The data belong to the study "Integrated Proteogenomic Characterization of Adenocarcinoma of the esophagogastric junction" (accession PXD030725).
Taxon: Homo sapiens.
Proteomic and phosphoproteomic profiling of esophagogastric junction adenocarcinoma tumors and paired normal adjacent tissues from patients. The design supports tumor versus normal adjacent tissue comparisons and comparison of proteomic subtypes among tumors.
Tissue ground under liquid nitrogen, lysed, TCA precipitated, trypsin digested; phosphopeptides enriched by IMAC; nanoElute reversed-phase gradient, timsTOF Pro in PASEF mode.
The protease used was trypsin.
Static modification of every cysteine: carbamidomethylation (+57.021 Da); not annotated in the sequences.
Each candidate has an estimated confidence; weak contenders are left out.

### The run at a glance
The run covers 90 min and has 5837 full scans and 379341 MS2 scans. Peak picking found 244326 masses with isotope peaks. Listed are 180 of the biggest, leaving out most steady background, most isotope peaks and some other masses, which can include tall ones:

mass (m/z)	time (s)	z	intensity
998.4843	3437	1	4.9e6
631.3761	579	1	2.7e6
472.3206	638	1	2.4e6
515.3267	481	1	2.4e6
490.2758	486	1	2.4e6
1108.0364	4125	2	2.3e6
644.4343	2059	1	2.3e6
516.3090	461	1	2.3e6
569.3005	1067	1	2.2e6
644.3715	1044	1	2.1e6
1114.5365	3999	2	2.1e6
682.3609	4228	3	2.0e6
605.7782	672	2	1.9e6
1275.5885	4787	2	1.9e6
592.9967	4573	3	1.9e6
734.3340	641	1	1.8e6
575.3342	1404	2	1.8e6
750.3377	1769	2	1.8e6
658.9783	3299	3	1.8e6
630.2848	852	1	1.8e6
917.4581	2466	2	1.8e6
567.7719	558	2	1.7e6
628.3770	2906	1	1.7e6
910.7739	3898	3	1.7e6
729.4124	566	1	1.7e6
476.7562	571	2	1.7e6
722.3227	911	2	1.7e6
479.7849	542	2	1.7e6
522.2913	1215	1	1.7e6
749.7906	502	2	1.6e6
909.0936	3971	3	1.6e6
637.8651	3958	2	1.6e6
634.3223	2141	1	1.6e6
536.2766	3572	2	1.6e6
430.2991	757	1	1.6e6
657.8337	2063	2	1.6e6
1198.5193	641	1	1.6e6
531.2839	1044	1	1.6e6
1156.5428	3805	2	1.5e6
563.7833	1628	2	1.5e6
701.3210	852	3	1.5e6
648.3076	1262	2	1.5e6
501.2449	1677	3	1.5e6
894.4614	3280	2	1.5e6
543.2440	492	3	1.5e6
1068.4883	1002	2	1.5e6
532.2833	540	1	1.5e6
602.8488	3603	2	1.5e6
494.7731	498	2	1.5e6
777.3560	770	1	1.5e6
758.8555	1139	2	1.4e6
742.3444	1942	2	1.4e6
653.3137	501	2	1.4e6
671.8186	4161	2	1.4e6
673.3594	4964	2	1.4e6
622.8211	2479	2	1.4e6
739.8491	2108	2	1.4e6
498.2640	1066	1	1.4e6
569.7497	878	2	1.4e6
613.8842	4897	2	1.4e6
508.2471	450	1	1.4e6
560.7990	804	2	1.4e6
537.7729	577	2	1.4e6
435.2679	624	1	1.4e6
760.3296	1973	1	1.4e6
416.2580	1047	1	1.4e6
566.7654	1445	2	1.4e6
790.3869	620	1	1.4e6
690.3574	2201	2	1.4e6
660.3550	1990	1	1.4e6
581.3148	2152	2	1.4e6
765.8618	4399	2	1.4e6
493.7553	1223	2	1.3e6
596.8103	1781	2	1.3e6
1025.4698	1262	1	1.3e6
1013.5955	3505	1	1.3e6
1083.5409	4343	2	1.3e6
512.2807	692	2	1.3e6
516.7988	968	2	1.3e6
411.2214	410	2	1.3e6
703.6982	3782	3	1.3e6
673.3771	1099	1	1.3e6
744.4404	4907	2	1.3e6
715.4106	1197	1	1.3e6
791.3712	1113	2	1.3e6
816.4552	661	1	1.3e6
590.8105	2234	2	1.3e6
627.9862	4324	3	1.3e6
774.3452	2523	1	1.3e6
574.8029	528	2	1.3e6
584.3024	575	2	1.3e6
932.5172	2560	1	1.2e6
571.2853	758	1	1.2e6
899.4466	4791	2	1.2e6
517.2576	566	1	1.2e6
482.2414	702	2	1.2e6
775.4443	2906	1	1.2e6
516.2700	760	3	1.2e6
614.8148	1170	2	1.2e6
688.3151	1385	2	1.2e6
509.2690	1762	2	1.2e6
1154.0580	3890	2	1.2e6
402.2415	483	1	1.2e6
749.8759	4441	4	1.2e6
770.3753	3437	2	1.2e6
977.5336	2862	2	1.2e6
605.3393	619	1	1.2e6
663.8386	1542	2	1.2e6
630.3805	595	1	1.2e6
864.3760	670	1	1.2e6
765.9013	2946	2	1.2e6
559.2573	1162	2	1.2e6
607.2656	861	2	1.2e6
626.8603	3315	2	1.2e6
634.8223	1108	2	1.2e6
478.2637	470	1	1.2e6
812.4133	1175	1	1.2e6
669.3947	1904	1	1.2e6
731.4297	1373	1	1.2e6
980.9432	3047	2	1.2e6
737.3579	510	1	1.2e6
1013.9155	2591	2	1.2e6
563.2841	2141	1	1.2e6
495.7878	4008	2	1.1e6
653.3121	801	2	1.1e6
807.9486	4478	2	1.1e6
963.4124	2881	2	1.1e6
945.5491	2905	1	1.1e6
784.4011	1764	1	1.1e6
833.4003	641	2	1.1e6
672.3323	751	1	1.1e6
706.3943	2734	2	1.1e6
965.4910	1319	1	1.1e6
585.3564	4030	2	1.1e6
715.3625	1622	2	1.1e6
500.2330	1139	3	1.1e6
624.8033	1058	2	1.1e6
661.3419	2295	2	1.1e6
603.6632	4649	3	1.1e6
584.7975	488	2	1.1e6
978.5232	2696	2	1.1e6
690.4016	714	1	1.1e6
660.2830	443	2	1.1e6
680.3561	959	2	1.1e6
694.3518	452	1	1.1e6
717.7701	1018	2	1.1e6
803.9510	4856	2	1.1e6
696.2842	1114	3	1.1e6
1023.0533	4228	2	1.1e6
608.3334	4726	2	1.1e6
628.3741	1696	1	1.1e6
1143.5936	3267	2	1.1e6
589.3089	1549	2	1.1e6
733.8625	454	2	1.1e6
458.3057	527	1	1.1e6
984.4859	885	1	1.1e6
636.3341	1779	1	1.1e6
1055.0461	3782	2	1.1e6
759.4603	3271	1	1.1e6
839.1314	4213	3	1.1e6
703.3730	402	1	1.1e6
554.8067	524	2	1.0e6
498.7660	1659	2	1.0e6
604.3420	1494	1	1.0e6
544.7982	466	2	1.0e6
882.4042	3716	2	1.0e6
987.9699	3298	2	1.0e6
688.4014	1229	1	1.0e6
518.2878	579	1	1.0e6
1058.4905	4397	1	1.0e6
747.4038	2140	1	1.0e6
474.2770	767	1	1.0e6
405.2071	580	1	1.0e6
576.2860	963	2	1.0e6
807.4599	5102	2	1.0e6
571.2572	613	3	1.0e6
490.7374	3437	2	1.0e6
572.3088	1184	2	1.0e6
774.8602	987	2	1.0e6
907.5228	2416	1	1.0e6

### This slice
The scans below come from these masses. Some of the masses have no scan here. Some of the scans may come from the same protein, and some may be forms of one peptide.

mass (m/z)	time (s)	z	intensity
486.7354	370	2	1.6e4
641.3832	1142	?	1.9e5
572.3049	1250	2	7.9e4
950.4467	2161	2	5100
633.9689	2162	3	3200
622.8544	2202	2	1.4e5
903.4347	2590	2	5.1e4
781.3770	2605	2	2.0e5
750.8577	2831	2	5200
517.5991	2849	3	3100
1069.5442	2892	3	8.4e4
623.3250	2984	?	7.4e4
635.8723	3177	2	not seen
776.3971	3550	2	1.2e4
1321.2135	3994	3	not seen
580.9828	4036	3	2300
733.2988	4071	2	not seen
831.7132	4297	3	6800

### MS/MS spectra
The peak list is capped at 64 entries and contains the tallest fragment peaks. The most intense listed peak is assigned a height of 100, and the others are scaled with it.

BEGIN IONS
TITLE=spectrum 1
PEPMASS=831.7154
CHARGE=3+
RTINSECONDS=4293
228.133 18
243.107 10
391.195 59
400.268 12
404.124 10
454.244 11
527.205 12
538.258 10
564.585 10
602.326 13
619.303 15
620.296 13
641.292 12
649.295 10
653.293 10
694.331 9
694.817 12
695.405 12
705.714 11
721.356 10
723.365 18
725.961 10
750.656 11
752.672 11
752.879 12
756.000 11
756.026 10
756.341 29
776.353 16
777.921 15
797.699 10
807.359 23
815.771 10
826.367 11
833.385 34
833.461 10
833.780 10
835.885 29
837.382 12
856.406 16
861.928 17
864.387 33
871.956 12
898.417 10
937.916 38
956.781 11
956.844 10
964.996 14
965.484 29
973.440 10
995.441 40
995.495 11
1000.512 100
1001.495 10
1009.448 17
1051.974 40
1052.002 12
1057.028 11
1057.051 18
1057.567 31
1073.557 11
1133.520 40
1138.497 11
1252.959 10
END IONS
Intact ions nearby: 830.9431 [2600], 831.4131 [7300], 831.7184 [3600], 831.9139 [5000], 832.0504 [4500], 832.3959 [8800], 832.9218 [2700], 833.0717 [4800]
Peak annotations:
  228.13 b2
  391.20 b3
  619.30 b5
  694.33 y12++
  723.37 y6-H2O
  807.36 y14++
  835.89 y15++
  856.41 y7
  864.39 y16++
  937.92 y17++
  995.44 y18++
  1051.97 y19++
  1133.52 y20++
Call: NLYLDFGGPEGELTMDLHSCPK
Probability correct: 90%
Protein: Beta-2-syntrophin (SNTB2, Q13425)

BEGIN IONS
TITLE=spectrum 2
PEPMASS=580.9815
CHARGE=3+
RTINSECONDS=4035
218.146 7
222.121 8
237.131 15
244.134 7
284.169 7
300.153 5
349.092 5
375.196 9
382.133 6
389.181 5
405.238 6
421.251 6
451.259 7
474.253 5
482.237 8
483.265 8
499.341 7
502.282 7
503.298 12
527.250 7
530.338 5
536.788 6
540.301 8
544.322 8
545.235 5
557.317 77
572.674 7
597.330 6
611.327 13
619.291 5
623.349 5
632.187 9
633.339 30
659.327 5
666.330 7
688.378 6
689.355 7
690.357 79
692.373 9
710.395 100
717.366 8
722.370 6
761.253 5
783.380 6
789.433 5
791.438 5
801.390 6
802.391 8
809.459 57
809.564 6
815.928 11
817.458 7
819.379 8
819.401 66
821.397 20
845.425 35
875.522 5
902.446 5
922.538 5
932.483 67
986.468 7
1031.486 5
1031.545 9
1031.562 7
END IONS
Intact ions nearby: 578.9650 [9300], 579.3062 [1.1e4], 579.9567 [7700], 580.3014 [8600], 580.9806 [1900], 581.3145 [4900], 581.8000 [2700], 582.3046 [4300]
Peak annotations:
  237.13 b2
  300.15 int LEG
  405.24 b7++
  483.27 b4
  540.30 b5
  611.33 b11-H2O++
  633.34 y5
  690.36 y6
  710.40 b6
  801.39 y7-H2O
  802.39 y7-NH3
  809.46 b7
  819.40 y7
  922.54 b8
  932.48 y8
  1031.56 y9
Call: HVVFGK(ac)VLEGMEVVR
Probability correct: 90%
Protein: Peptidyl-prolyl cis-trans isomerase B (PPIB, P23284)

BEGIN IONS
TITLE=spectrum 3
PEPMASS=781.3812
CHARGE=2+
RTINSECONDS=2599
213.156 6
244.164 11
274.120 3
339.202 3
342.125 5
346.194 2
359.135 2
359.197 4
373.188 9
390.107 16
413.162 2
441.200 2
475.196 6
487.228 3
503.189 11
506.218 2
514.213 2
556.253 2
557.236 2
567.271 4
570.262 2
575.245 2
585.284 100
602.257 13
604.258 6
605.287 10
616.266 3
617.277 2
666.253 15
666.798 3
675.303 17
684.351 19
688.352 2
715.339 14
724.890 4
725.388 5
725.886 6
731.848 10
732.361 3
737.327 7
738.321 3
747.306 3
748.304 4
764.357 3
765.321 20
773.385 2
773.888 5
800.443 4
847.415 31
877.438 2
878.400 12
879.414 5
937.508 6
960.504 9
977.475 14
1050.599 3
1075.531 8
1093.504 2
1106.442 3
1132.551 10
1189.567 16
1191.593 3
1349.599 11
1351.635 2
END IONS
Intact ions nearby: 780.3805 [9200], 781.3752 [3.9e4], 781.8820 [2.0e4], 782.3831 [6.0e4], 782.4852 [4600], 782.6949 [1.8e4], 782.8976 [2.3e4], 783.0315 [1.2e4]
Peak annotations:
  213.16 b2
  244.16 y2
  274.12 int LC
  342.13 int PED
  359.20 y3
  373.19 b3
  390.11 int CGGD
  487.23 b5
  567.27 y5-H2O
  585.28 y5
  602.26 b6
  666.80 y12-NH3++
  675.30 y12++
  684.35 y6
  715.34 b7
  731.85 y13++
  847.42 y7
  878.40 b8
  960.50 y8
  977.48 b9
  1075.53 y9
  1132.55 y10
  1189.57 y11
  1349.60 y12
Call: VLCGGDIYVPEDPK
Probability correct: 99%
Protein: 4-trimethylaminobutyraldehyde dehydrogenase (ALDH9A1, P49189)

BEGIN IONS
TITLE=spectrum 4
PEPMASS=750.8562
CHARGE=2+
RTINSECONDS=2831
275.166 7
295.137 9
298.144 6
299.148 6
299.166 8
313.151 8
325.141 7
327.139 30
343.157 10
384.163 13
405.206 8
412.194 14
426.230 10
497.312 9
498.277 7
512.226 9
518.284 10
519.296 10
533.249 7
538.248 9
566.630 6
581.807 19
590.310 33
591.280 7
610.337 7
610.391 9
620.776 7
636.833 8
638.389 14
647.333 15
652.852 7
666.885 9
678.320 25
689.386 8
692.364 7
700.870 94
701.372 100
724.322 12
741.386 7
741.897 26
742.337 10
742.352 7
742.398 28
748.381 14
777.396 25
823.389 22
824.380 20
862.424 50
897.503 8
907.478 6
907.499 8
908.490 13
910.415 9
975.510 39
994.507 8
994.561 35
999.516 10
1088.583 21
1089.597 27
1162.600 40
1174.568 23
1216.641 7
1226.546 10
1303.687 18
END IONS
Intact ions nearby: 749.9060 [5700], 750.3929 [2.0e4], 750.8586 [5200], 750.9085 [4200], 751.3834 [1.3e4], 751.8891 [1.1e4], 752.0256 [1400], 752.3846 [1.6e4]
Peak annotations:
  275.17 y3
  299.15 a2
  327.14 b2
  384.16 b3
  412.19 b7++
  512.23 b9-H2O++
  538.25 b5
  591.28 y6
  678.32 y7
  724.32 b6
  742.34 precursor-NH3++
  777.40 y8
  823.39 b7
  910.42 b8
  1174.57 y12
  1226.55 b11
Call: (+26)-HYGPGWVSMANAGK
Probability correct: 65%
Protein: Peptidyl-prolyl cis-trans isomerase B (PPIB, P23284), if the peptide is right

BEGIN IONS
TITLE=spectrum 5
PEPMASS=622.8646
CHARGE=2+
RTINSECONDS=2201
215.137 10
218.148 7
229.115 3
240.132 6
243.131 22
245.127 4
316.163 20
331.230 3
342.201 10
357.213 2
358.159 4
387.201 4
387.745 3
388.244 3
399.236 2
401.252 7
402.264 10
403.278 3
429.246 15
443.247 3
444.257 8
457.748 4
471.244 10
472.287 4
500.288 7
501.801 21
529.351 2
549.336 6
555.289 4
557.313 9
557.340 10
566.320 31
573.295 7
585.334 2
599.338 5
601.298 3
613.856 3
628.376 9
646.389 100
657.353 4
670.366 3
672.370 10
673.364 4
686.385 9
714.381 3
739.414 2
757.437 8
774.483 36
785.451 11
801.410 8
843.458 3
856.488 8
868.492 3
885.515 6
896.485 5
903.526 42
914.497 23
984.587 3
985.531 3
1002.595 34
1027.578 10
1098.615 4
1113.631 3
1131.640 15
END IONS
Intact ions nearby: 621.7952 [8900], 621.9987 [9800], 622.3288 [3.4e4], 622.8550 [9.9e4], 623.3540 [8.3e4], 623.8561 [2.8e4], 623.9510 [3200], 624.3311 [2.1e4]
Peak annotations:
  215.14 a2
  218.15 y2
  229.12 int EV
  243.13 b2
  245.13 int PF
  316.16 int PFA
  331.23 y3
  342.20 b3
  357.21 int VEK
  358.16 int EVE
  387.75 y7++
  402.26 y4
  429.25 int PFAI
  443.25 a4
  444.26 int KPFA
  457.75 b8++
  471.24 b4
  500.29 int PFAIA
  501.80 y9++
  549.34 y5
  557.31 y10-H2O++
  566.32 y10++
  599.34 b5
  613.86 precursor-H2O++
  646.39 y6
  774.48 y7
  843.46 b7
  885.52 y8-H2O
  896.49 b8-H2O
  903.53 y8
  914.50 b8
  984.59 y9-H2O
  1002.60 y9
  1027.58 b9
  1098.62 b10
  1113.63 y10-H2O
  1131.64 y10
Call: IEVEKPFAIAK
Probability correct: 99%
Protein: Peptidyl-prolyl cis-trans isomerase B (PPIB, P23284)

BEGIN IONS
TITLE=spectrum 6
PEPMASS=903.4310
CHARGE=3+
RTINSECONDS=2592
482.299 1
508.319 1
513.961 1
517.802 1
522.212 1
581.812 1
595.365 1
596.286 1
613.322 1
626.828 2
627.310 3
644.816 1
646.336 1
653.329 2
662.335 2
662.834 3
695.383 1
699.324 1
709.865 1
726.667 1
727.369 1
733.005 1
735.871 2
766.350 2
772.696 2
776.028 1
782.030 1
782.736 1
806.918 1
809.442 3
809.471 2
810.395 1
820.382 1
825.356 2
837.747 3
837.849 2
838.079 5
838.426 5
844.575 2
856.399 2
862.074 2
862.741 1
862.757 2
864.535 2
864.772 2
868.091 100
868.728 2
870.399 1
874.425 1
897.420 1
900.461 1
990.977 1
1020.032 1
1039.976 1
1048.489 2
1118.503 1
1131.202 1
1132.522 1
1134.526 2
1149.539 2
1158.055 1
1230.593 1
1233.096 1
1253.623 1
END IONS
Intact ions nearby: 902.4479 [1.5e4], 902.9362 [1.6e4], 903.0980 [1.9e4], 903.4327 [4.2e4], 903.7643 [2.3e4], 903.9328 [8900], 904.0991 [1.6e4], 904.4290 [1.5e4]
Peak annotations: no assignments
Call: none found

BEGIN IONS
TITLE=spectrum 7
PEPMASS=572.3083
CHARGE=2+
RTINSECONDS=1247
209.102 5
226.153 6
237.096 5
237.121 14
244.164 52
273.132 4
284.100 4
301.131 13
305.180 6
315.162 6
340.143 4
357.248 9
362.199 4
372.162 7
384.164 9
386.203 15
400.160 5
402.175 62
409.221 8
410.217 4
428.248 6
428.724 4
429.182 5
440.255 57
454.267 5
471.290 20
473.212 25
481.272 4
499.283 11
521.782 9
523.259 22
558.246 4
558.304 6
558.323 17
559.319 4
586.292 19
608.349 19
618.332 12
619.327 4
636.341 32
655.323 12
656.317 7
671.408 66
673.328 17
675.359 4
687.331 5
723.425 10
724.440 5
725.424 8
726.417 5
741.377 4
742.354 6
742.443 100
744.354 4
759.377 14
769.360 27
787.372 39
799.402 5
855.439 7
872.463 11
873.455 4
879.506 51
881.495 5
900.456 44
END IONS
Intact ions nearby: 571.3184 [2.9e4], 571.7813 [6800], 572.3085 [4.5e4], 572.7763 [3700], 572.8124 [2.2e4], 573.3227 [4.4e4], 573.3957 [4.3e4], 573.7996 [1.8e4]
Peak annotations:
  209.10 int HA
  226.15 y2-H2O
  237.12 a2
  244.16 y2
  273.13 int YH-CO
  301.13 int YH
  315.16 int LSN
  357.25 y3
  372.16 int YHA
  384.16 b3-H2O
  386.20 int ALSN
  402.18 b3
  409.22 int HALS
  428.25 int LSNL
  440.26 y8++
  454.27 y4-NH3
  471.29 y4
  473.21 b4
  521.78 y9++
  558.30 a5
  558.32 y5
  586.29 b5
  655.32 b6-H2O
  671.41 y6
  673.33 b6
  724.44 y7-H2O
  725.42 y7-NH3
  742.44 y7
  759.38 a7
  769.36 b7-H2O
  787.37 b7
  872.46 a8
  879.51 y8
  900.46 b8
Call: TYHALSNLPK
Probability correct: 99%
Protein: 26S proteasome non-ATPase regulatory subunit 11 (PSMD11, O00231)

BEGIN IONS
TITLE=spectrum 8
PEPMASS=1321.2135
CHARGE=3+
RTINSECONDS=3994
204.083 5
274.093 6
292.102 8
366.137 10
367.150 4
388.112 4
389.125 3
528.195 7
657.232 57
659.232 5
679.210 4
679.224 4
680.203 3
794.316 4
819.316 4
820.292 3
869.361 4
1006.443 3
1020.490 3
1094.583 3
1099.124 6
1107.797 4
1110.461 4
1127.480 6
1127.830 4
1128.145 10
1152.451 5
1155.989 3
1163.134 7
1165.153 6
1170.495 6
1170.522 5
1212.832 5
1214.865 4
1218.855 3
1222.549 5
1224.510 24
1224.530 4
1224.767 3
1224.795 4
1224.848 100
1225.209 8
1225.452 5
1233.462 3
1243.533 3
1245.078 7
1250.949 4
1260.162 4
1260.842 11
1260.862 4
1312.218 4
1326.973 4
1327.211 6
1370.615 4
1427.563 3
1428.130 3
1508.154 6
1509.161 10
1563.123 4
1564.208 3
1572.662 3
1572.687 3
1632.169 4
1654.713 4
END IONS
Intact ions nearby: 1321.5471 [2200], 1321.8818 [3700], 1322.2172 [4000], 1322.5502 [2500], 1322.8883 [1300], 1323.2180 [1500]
Peak annotations: no assignments
Call: none found

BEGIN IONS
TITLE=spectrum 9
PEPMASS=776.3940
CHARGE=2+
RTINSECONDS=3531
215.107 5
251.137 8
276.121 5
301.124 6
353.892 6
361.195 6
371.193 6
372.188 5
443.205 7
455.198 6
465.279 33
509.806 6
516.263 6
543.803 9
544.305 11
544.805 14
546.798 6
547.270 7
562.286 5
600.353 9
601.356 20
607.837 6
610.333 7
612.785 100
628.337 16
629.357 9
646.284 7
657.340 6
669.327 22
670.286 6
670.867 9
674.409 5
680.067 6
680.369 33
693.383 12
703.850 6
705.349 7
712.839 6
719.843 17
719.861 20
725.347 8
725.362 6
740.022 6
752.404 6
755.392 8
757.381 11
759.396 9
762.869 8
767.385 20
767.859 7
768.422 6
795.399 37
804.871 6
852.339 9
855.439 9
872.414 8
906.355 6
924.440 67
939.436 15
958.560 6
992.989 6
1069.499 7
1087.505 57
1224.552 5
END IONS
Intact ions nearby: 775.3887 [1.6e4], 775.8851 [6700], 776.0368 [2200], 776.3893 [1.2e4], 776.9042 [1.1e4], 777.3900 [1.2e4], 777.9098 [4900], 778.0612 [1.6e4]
Peak annotations:
  465.28 b4
  610.33 b5-H2O
  612.79 y10++
  628.34 b5
  669.33 y11++
  680.37 y6
  719.84 y12++
  757.38 b6
  767.39 precursor-H2O++
  795.40 y7
  872.41 b7
  924.44 y8
  1069.50 y9-H2O
  1087.51 y9
  1224.55 y10
Call: LTIHYEN(deam)GFTISR
Probability correct: 99%
Protein: Beta-2-syntrophin (SNTB2, Q13425)

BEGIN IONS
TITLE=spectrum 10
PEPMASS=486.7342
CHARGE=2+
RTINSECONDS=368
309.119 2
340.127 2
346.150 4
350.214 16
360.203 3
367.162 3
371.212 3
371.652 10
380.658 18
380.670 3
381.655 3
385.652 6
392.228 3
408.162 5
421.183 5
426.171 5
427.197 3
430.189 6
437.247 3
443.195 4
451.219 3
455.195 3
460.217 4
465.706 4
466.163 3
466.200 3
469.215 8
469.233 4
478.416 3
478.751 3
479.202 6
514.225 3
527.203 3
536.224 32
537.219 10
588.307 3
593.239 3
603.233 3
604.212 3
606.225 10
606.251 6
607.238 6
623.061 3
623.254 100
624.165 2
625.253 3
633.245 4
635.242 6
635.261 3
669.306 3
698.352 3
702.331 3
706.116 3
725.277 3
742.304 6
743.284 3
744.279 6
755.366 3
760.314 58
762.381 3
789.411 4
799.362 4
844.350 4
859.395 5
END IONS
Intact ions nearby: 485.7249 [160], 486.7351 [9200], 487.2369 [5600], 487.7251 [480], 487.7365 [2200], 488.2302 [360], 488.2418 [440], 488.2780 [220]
Peak annotations:
  350.21 b3
  371.65 y7-H2O++
  380.66 y7++
  421.18 y8-H2O++
  430.19 y8++
  437.25 b4
  479.20 y4
  536.22 y5
  606.23 y6-NH3
  623.25 y6
  742.30 y7-H2O
  743.28 y7-NH3
  760.31 y7
  859.40 y8
Call: LVHSGSGCR
Probability correct: 99%
Protein: Beta-2-syntrophin (SNTB2, Q13425)

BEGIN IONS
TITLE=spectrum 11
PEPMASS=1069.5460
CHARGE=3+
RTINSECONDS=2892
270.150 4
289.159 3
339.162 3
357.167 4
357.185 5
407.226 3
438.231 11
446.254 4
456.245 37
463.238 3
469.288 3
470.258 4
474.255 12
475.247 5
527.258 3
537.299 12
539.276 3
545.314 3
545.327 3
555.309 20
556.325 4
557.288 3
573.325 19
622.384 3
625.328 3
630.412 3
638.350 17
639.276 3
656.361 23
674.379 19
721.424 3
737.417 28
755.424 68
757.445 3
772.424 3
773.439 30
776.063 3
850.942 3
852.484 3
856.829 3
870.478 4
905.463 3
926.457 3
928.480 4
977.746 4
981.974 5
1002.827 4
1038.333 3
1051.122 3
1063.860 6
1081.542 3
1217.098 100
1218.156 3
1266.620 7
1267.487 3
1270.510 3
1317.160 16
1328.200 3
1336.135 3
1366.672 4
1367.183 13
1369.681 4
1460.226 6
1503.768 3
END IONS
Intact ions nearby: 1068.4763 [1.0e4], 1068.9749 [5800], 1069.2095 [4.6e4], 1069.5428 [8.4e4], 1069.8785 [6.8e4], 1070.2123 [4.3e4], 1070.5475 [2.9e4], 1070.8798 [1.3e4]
Peak annotations: no assignments
Call: none found

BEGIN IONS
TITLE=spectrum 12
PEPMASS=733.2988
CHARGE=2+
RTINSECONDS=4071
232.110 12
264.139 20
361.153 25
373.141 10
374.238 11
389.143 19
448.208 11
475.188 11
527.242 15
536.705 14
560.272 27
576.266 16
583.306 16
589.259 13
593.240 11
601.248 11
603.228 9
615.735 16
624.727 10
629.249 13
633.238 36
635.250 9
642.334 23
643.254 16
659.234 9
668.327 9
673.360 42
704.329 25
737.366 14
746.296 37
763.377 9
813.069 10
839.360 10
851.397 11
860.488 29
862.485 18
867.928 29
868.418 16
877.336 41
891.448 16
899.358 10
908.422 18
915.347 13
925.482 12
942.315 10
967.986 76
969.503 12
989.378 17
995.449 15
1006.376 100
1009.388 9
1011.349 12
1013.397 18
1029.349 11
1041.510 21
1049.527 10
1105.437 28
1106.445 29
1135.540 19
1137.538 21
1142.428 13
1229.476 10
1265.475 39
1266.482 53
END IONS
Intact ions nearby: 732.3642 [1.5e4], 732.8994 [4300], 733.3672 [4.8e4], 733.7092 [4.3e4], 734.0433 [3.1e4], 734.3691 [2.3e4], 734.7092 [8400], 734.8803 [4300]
Peak annotations:
  361.15 b3
  589.26 b5
  746.30 y7
  877.34 y8
  1006.38 y9
  1105.44 y10
  1106.45 y10 13C
  1229.48 b11
  1265.48 y11
  1266.48 y11 13C
Call: TVCVEMGDVESAF + a sodium ion in place of a proton (+21.982 Da) (site open)
Probability correct: 90%
Protein: 4-trimethylaminobutyraldehyde dehydrogenase (ALDH9A1, P49189)

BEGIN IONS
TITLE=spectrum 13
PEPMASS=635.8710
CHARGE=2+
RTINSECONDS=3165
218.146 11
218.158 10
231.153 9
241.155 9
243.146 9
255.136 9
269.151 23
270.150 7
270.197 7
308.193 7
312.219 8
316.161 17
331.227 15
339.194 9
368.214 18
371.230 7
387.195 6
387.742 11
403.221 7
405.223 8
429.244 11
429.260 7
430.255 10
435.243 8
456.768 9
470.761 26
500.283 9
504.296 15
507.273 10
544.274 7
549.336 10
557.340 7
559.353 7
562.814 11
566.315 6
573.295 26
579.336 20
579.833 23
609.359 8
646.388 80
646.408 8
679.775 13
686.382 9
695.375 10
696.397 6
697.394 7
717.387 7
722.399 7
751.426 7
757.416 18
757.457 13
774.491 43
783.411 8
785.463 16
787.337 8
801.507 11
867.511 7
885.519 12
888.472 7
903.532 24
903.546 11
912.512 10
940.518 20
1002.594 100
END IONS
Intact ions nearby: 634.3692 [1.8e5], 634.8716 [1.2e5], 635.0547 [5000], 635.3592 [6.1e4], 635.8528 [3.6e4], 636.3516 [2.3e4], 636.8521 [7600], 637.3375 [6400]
Relative to scan 5, the neutral mass is about 26.01 Da heavier. Shared peaks include scan 5's y3, y5, y6, y7, y7++, y8, y9 and y10++. Moved by the same mass, divided by the ion's charge: that scan's b2 to 269.15, b3 to 368.21, b8 to 940.52, b8++ to 470.76.
Peak annotations:
  218.15 y2
  241.16 a2
  269.15 b2
  316.16 int PFA
  331.23 y3
  368.21 b3
  387.74 y7++
  429.24 int PFAI
  435.24 b7++
  470.76 b8++
  500.28 int PFAIA
  549.34 y5
  562.81 b10++
  566.32 y10++
  646.39 y6
  722.40 b6
  757.46 y7-NH3
  774.49 y7
  885.52 y8-H2O
  903.53 y8
  912.51 a8
  940.52 b8
  1002.59 y9
Call: (+26)-IEVEKPFAIAK
Probability correct: 85%
Protein: Peptidyl-prolyl cis-trans isomerase B (PPIB, P23284)

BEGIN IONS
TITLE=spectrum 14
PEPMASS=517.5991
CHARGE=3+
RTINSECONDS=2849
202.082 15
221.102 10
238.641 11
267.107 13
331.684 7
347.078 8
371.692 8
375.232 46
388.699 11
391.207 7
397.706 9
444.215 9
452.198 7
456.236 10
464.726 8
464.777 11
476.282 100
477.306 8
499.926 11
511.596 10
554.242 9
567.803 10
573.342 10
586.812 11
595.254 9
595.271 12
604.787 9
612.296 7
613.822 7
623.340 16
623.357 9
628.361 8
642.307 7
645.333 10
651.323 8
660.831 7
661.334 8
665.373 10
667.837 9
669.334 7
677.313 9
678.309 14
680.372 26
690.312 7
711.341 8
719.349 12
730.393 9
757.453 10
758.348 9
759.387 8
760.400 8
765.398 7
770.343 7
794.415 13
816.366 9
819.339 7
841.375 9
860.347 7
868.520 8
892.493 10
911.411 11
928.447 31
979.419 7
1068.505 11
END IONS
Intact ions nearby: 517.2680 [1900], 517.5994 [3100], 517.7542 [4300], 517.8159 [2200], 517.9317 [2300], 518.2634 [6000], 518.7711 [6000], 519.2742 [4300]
Compared with scan 9, this peptide measures about 1.00 Da lighter. Shared peaks include that scan's y6. Shifted by that mass, divided by the ion's charge: scan 9's y7 to 794.42, y10++ to 612.30, y12++ to 719.35.
Peak annotations:
  238.64 y4++
  331.68 y6-H2O++
  375.23 y3
  388.70 y7-H2O++
  397.71 y7++
  464.73 b8++
  476.28 y4
  511.60 precursor-H2O+++
  612.30 y10++
  623.36 y5
  645.33 b11++
  680.37 y6
  719.35 y12++
  794.42 y7
  911.41 b8-NH3
  928.45 b8
  1068.51 y9-H2O
Call: LTIHYENGFTISR
Probability correct: 99%
Protein: Beta-2-syntrophin (SNTB2, Q13425)

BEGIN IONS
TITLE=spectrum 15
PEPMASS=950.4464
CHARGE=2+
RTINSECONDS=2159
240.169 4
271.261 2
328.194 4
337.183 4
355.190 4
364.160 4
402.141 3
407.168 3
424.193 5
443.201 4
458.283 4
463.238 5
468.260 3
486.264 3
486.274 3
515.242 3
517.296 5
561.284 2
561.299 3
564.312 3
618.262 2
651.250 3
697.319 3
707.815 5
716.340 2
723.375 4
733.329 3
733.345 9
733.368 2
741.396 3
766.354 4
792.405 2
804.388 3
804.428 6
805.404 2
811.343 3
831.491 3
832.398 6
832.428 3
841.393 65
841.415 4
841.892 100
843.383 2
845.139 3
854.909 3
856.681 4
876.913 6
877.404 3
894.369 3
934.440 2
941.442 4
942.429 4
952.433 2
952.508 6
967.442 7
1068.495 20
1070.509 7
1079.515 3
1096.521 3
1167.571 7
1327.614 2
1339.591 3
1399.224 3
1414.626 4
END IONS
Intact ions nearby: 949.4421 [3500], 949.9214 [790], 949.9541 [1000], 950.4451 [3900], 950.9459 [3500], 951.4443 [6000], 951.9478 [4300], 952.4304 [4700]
Peak annotations:
  468.26 b5-H2O
  486.27 b5
  561.30 y4
  707.82 y12++
  733.33 b7
  733.35 y6
  804.39 y7
  832.40 b8
  841.39 y15++
  841.89 y15++ 13C
  876.91 y16++
  941.44 precursor-H2O++
  967.44 y8
  1068.50 y9
  1096.52 b10
  1167.57 b11
  1327.61 y11
  1339.59 b13
  1414.63 y12
Call: FAPGLSCVTYAGDKEER
Probability correct: 99%
Protein: Chromodomain-helicase-DNA-binding protein 1-like (CHD1L, Q86WJ1)

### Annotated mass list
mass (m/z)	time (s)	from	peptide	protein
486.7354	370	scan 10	LVHSGSGCR	SNTB2
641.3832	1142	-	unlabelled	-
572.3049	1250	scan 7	TYHALSNLPK	PSMD11
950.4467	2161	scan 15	FAPGLSCVTYAGDKEER	CHD1L
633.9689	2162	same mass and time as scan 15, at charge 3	FAPGLSCVTYAGDKEER	CHD1L
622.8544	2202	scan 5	IEVEKPFAIAK	PPIB
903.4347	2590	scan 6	unlabelled	-
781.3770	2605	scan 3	VLCGGDIYVPEDPK	ALDH9A1
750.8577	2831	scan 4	(+26)-HYGPGWVSMANAGK (uncertain)	PPIB, if the peptide is right
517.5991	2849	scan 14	LTIHYENGFTISR	SNTB2
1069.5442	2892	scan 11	unlabelled	-
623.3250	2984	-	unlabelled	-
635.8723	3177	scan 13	(+26)-IEVEKPFAIAK	PPIB
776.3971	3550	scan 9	LTIHYEN(deam)GFTISR	SNTB2
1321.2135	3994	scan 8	unlabelled	-
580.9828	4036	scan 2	HVVFGK(ac)VLEGMEVVR	PPIB
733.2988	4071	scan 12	TVCVEMGDVESAF, carrying a sodium ion in place of a proton (+21.982 Da) at an undetermined site	ALDH9A1
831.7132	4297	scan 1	NLYLDFGGPEGELTMDLHSCPK	SNTB2

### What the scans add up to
- Scans 1, 9, 10 and 14: 3 peptides of Beta-2-syntrophin (SNTB2, Q13425). These scans cover residues 384-392, 459-471 and 498-519 of its 540 residues.
- Scans 2, 5 and 13: 2 peptides of Peptidyl-prolyl cis-trans isomerase B (PPIB, P23284). These scans cover residues 166-180 and 205-215 of its 216 residues. Scan 4 may belong here too.
- Scans 3 and 12: 2 peptides of 4-trimethylaminobutyraldehyde dehydrogenase (ALDH9A1, P49189). These scans cover residues 353-366 and 482-494 of its 494 residues.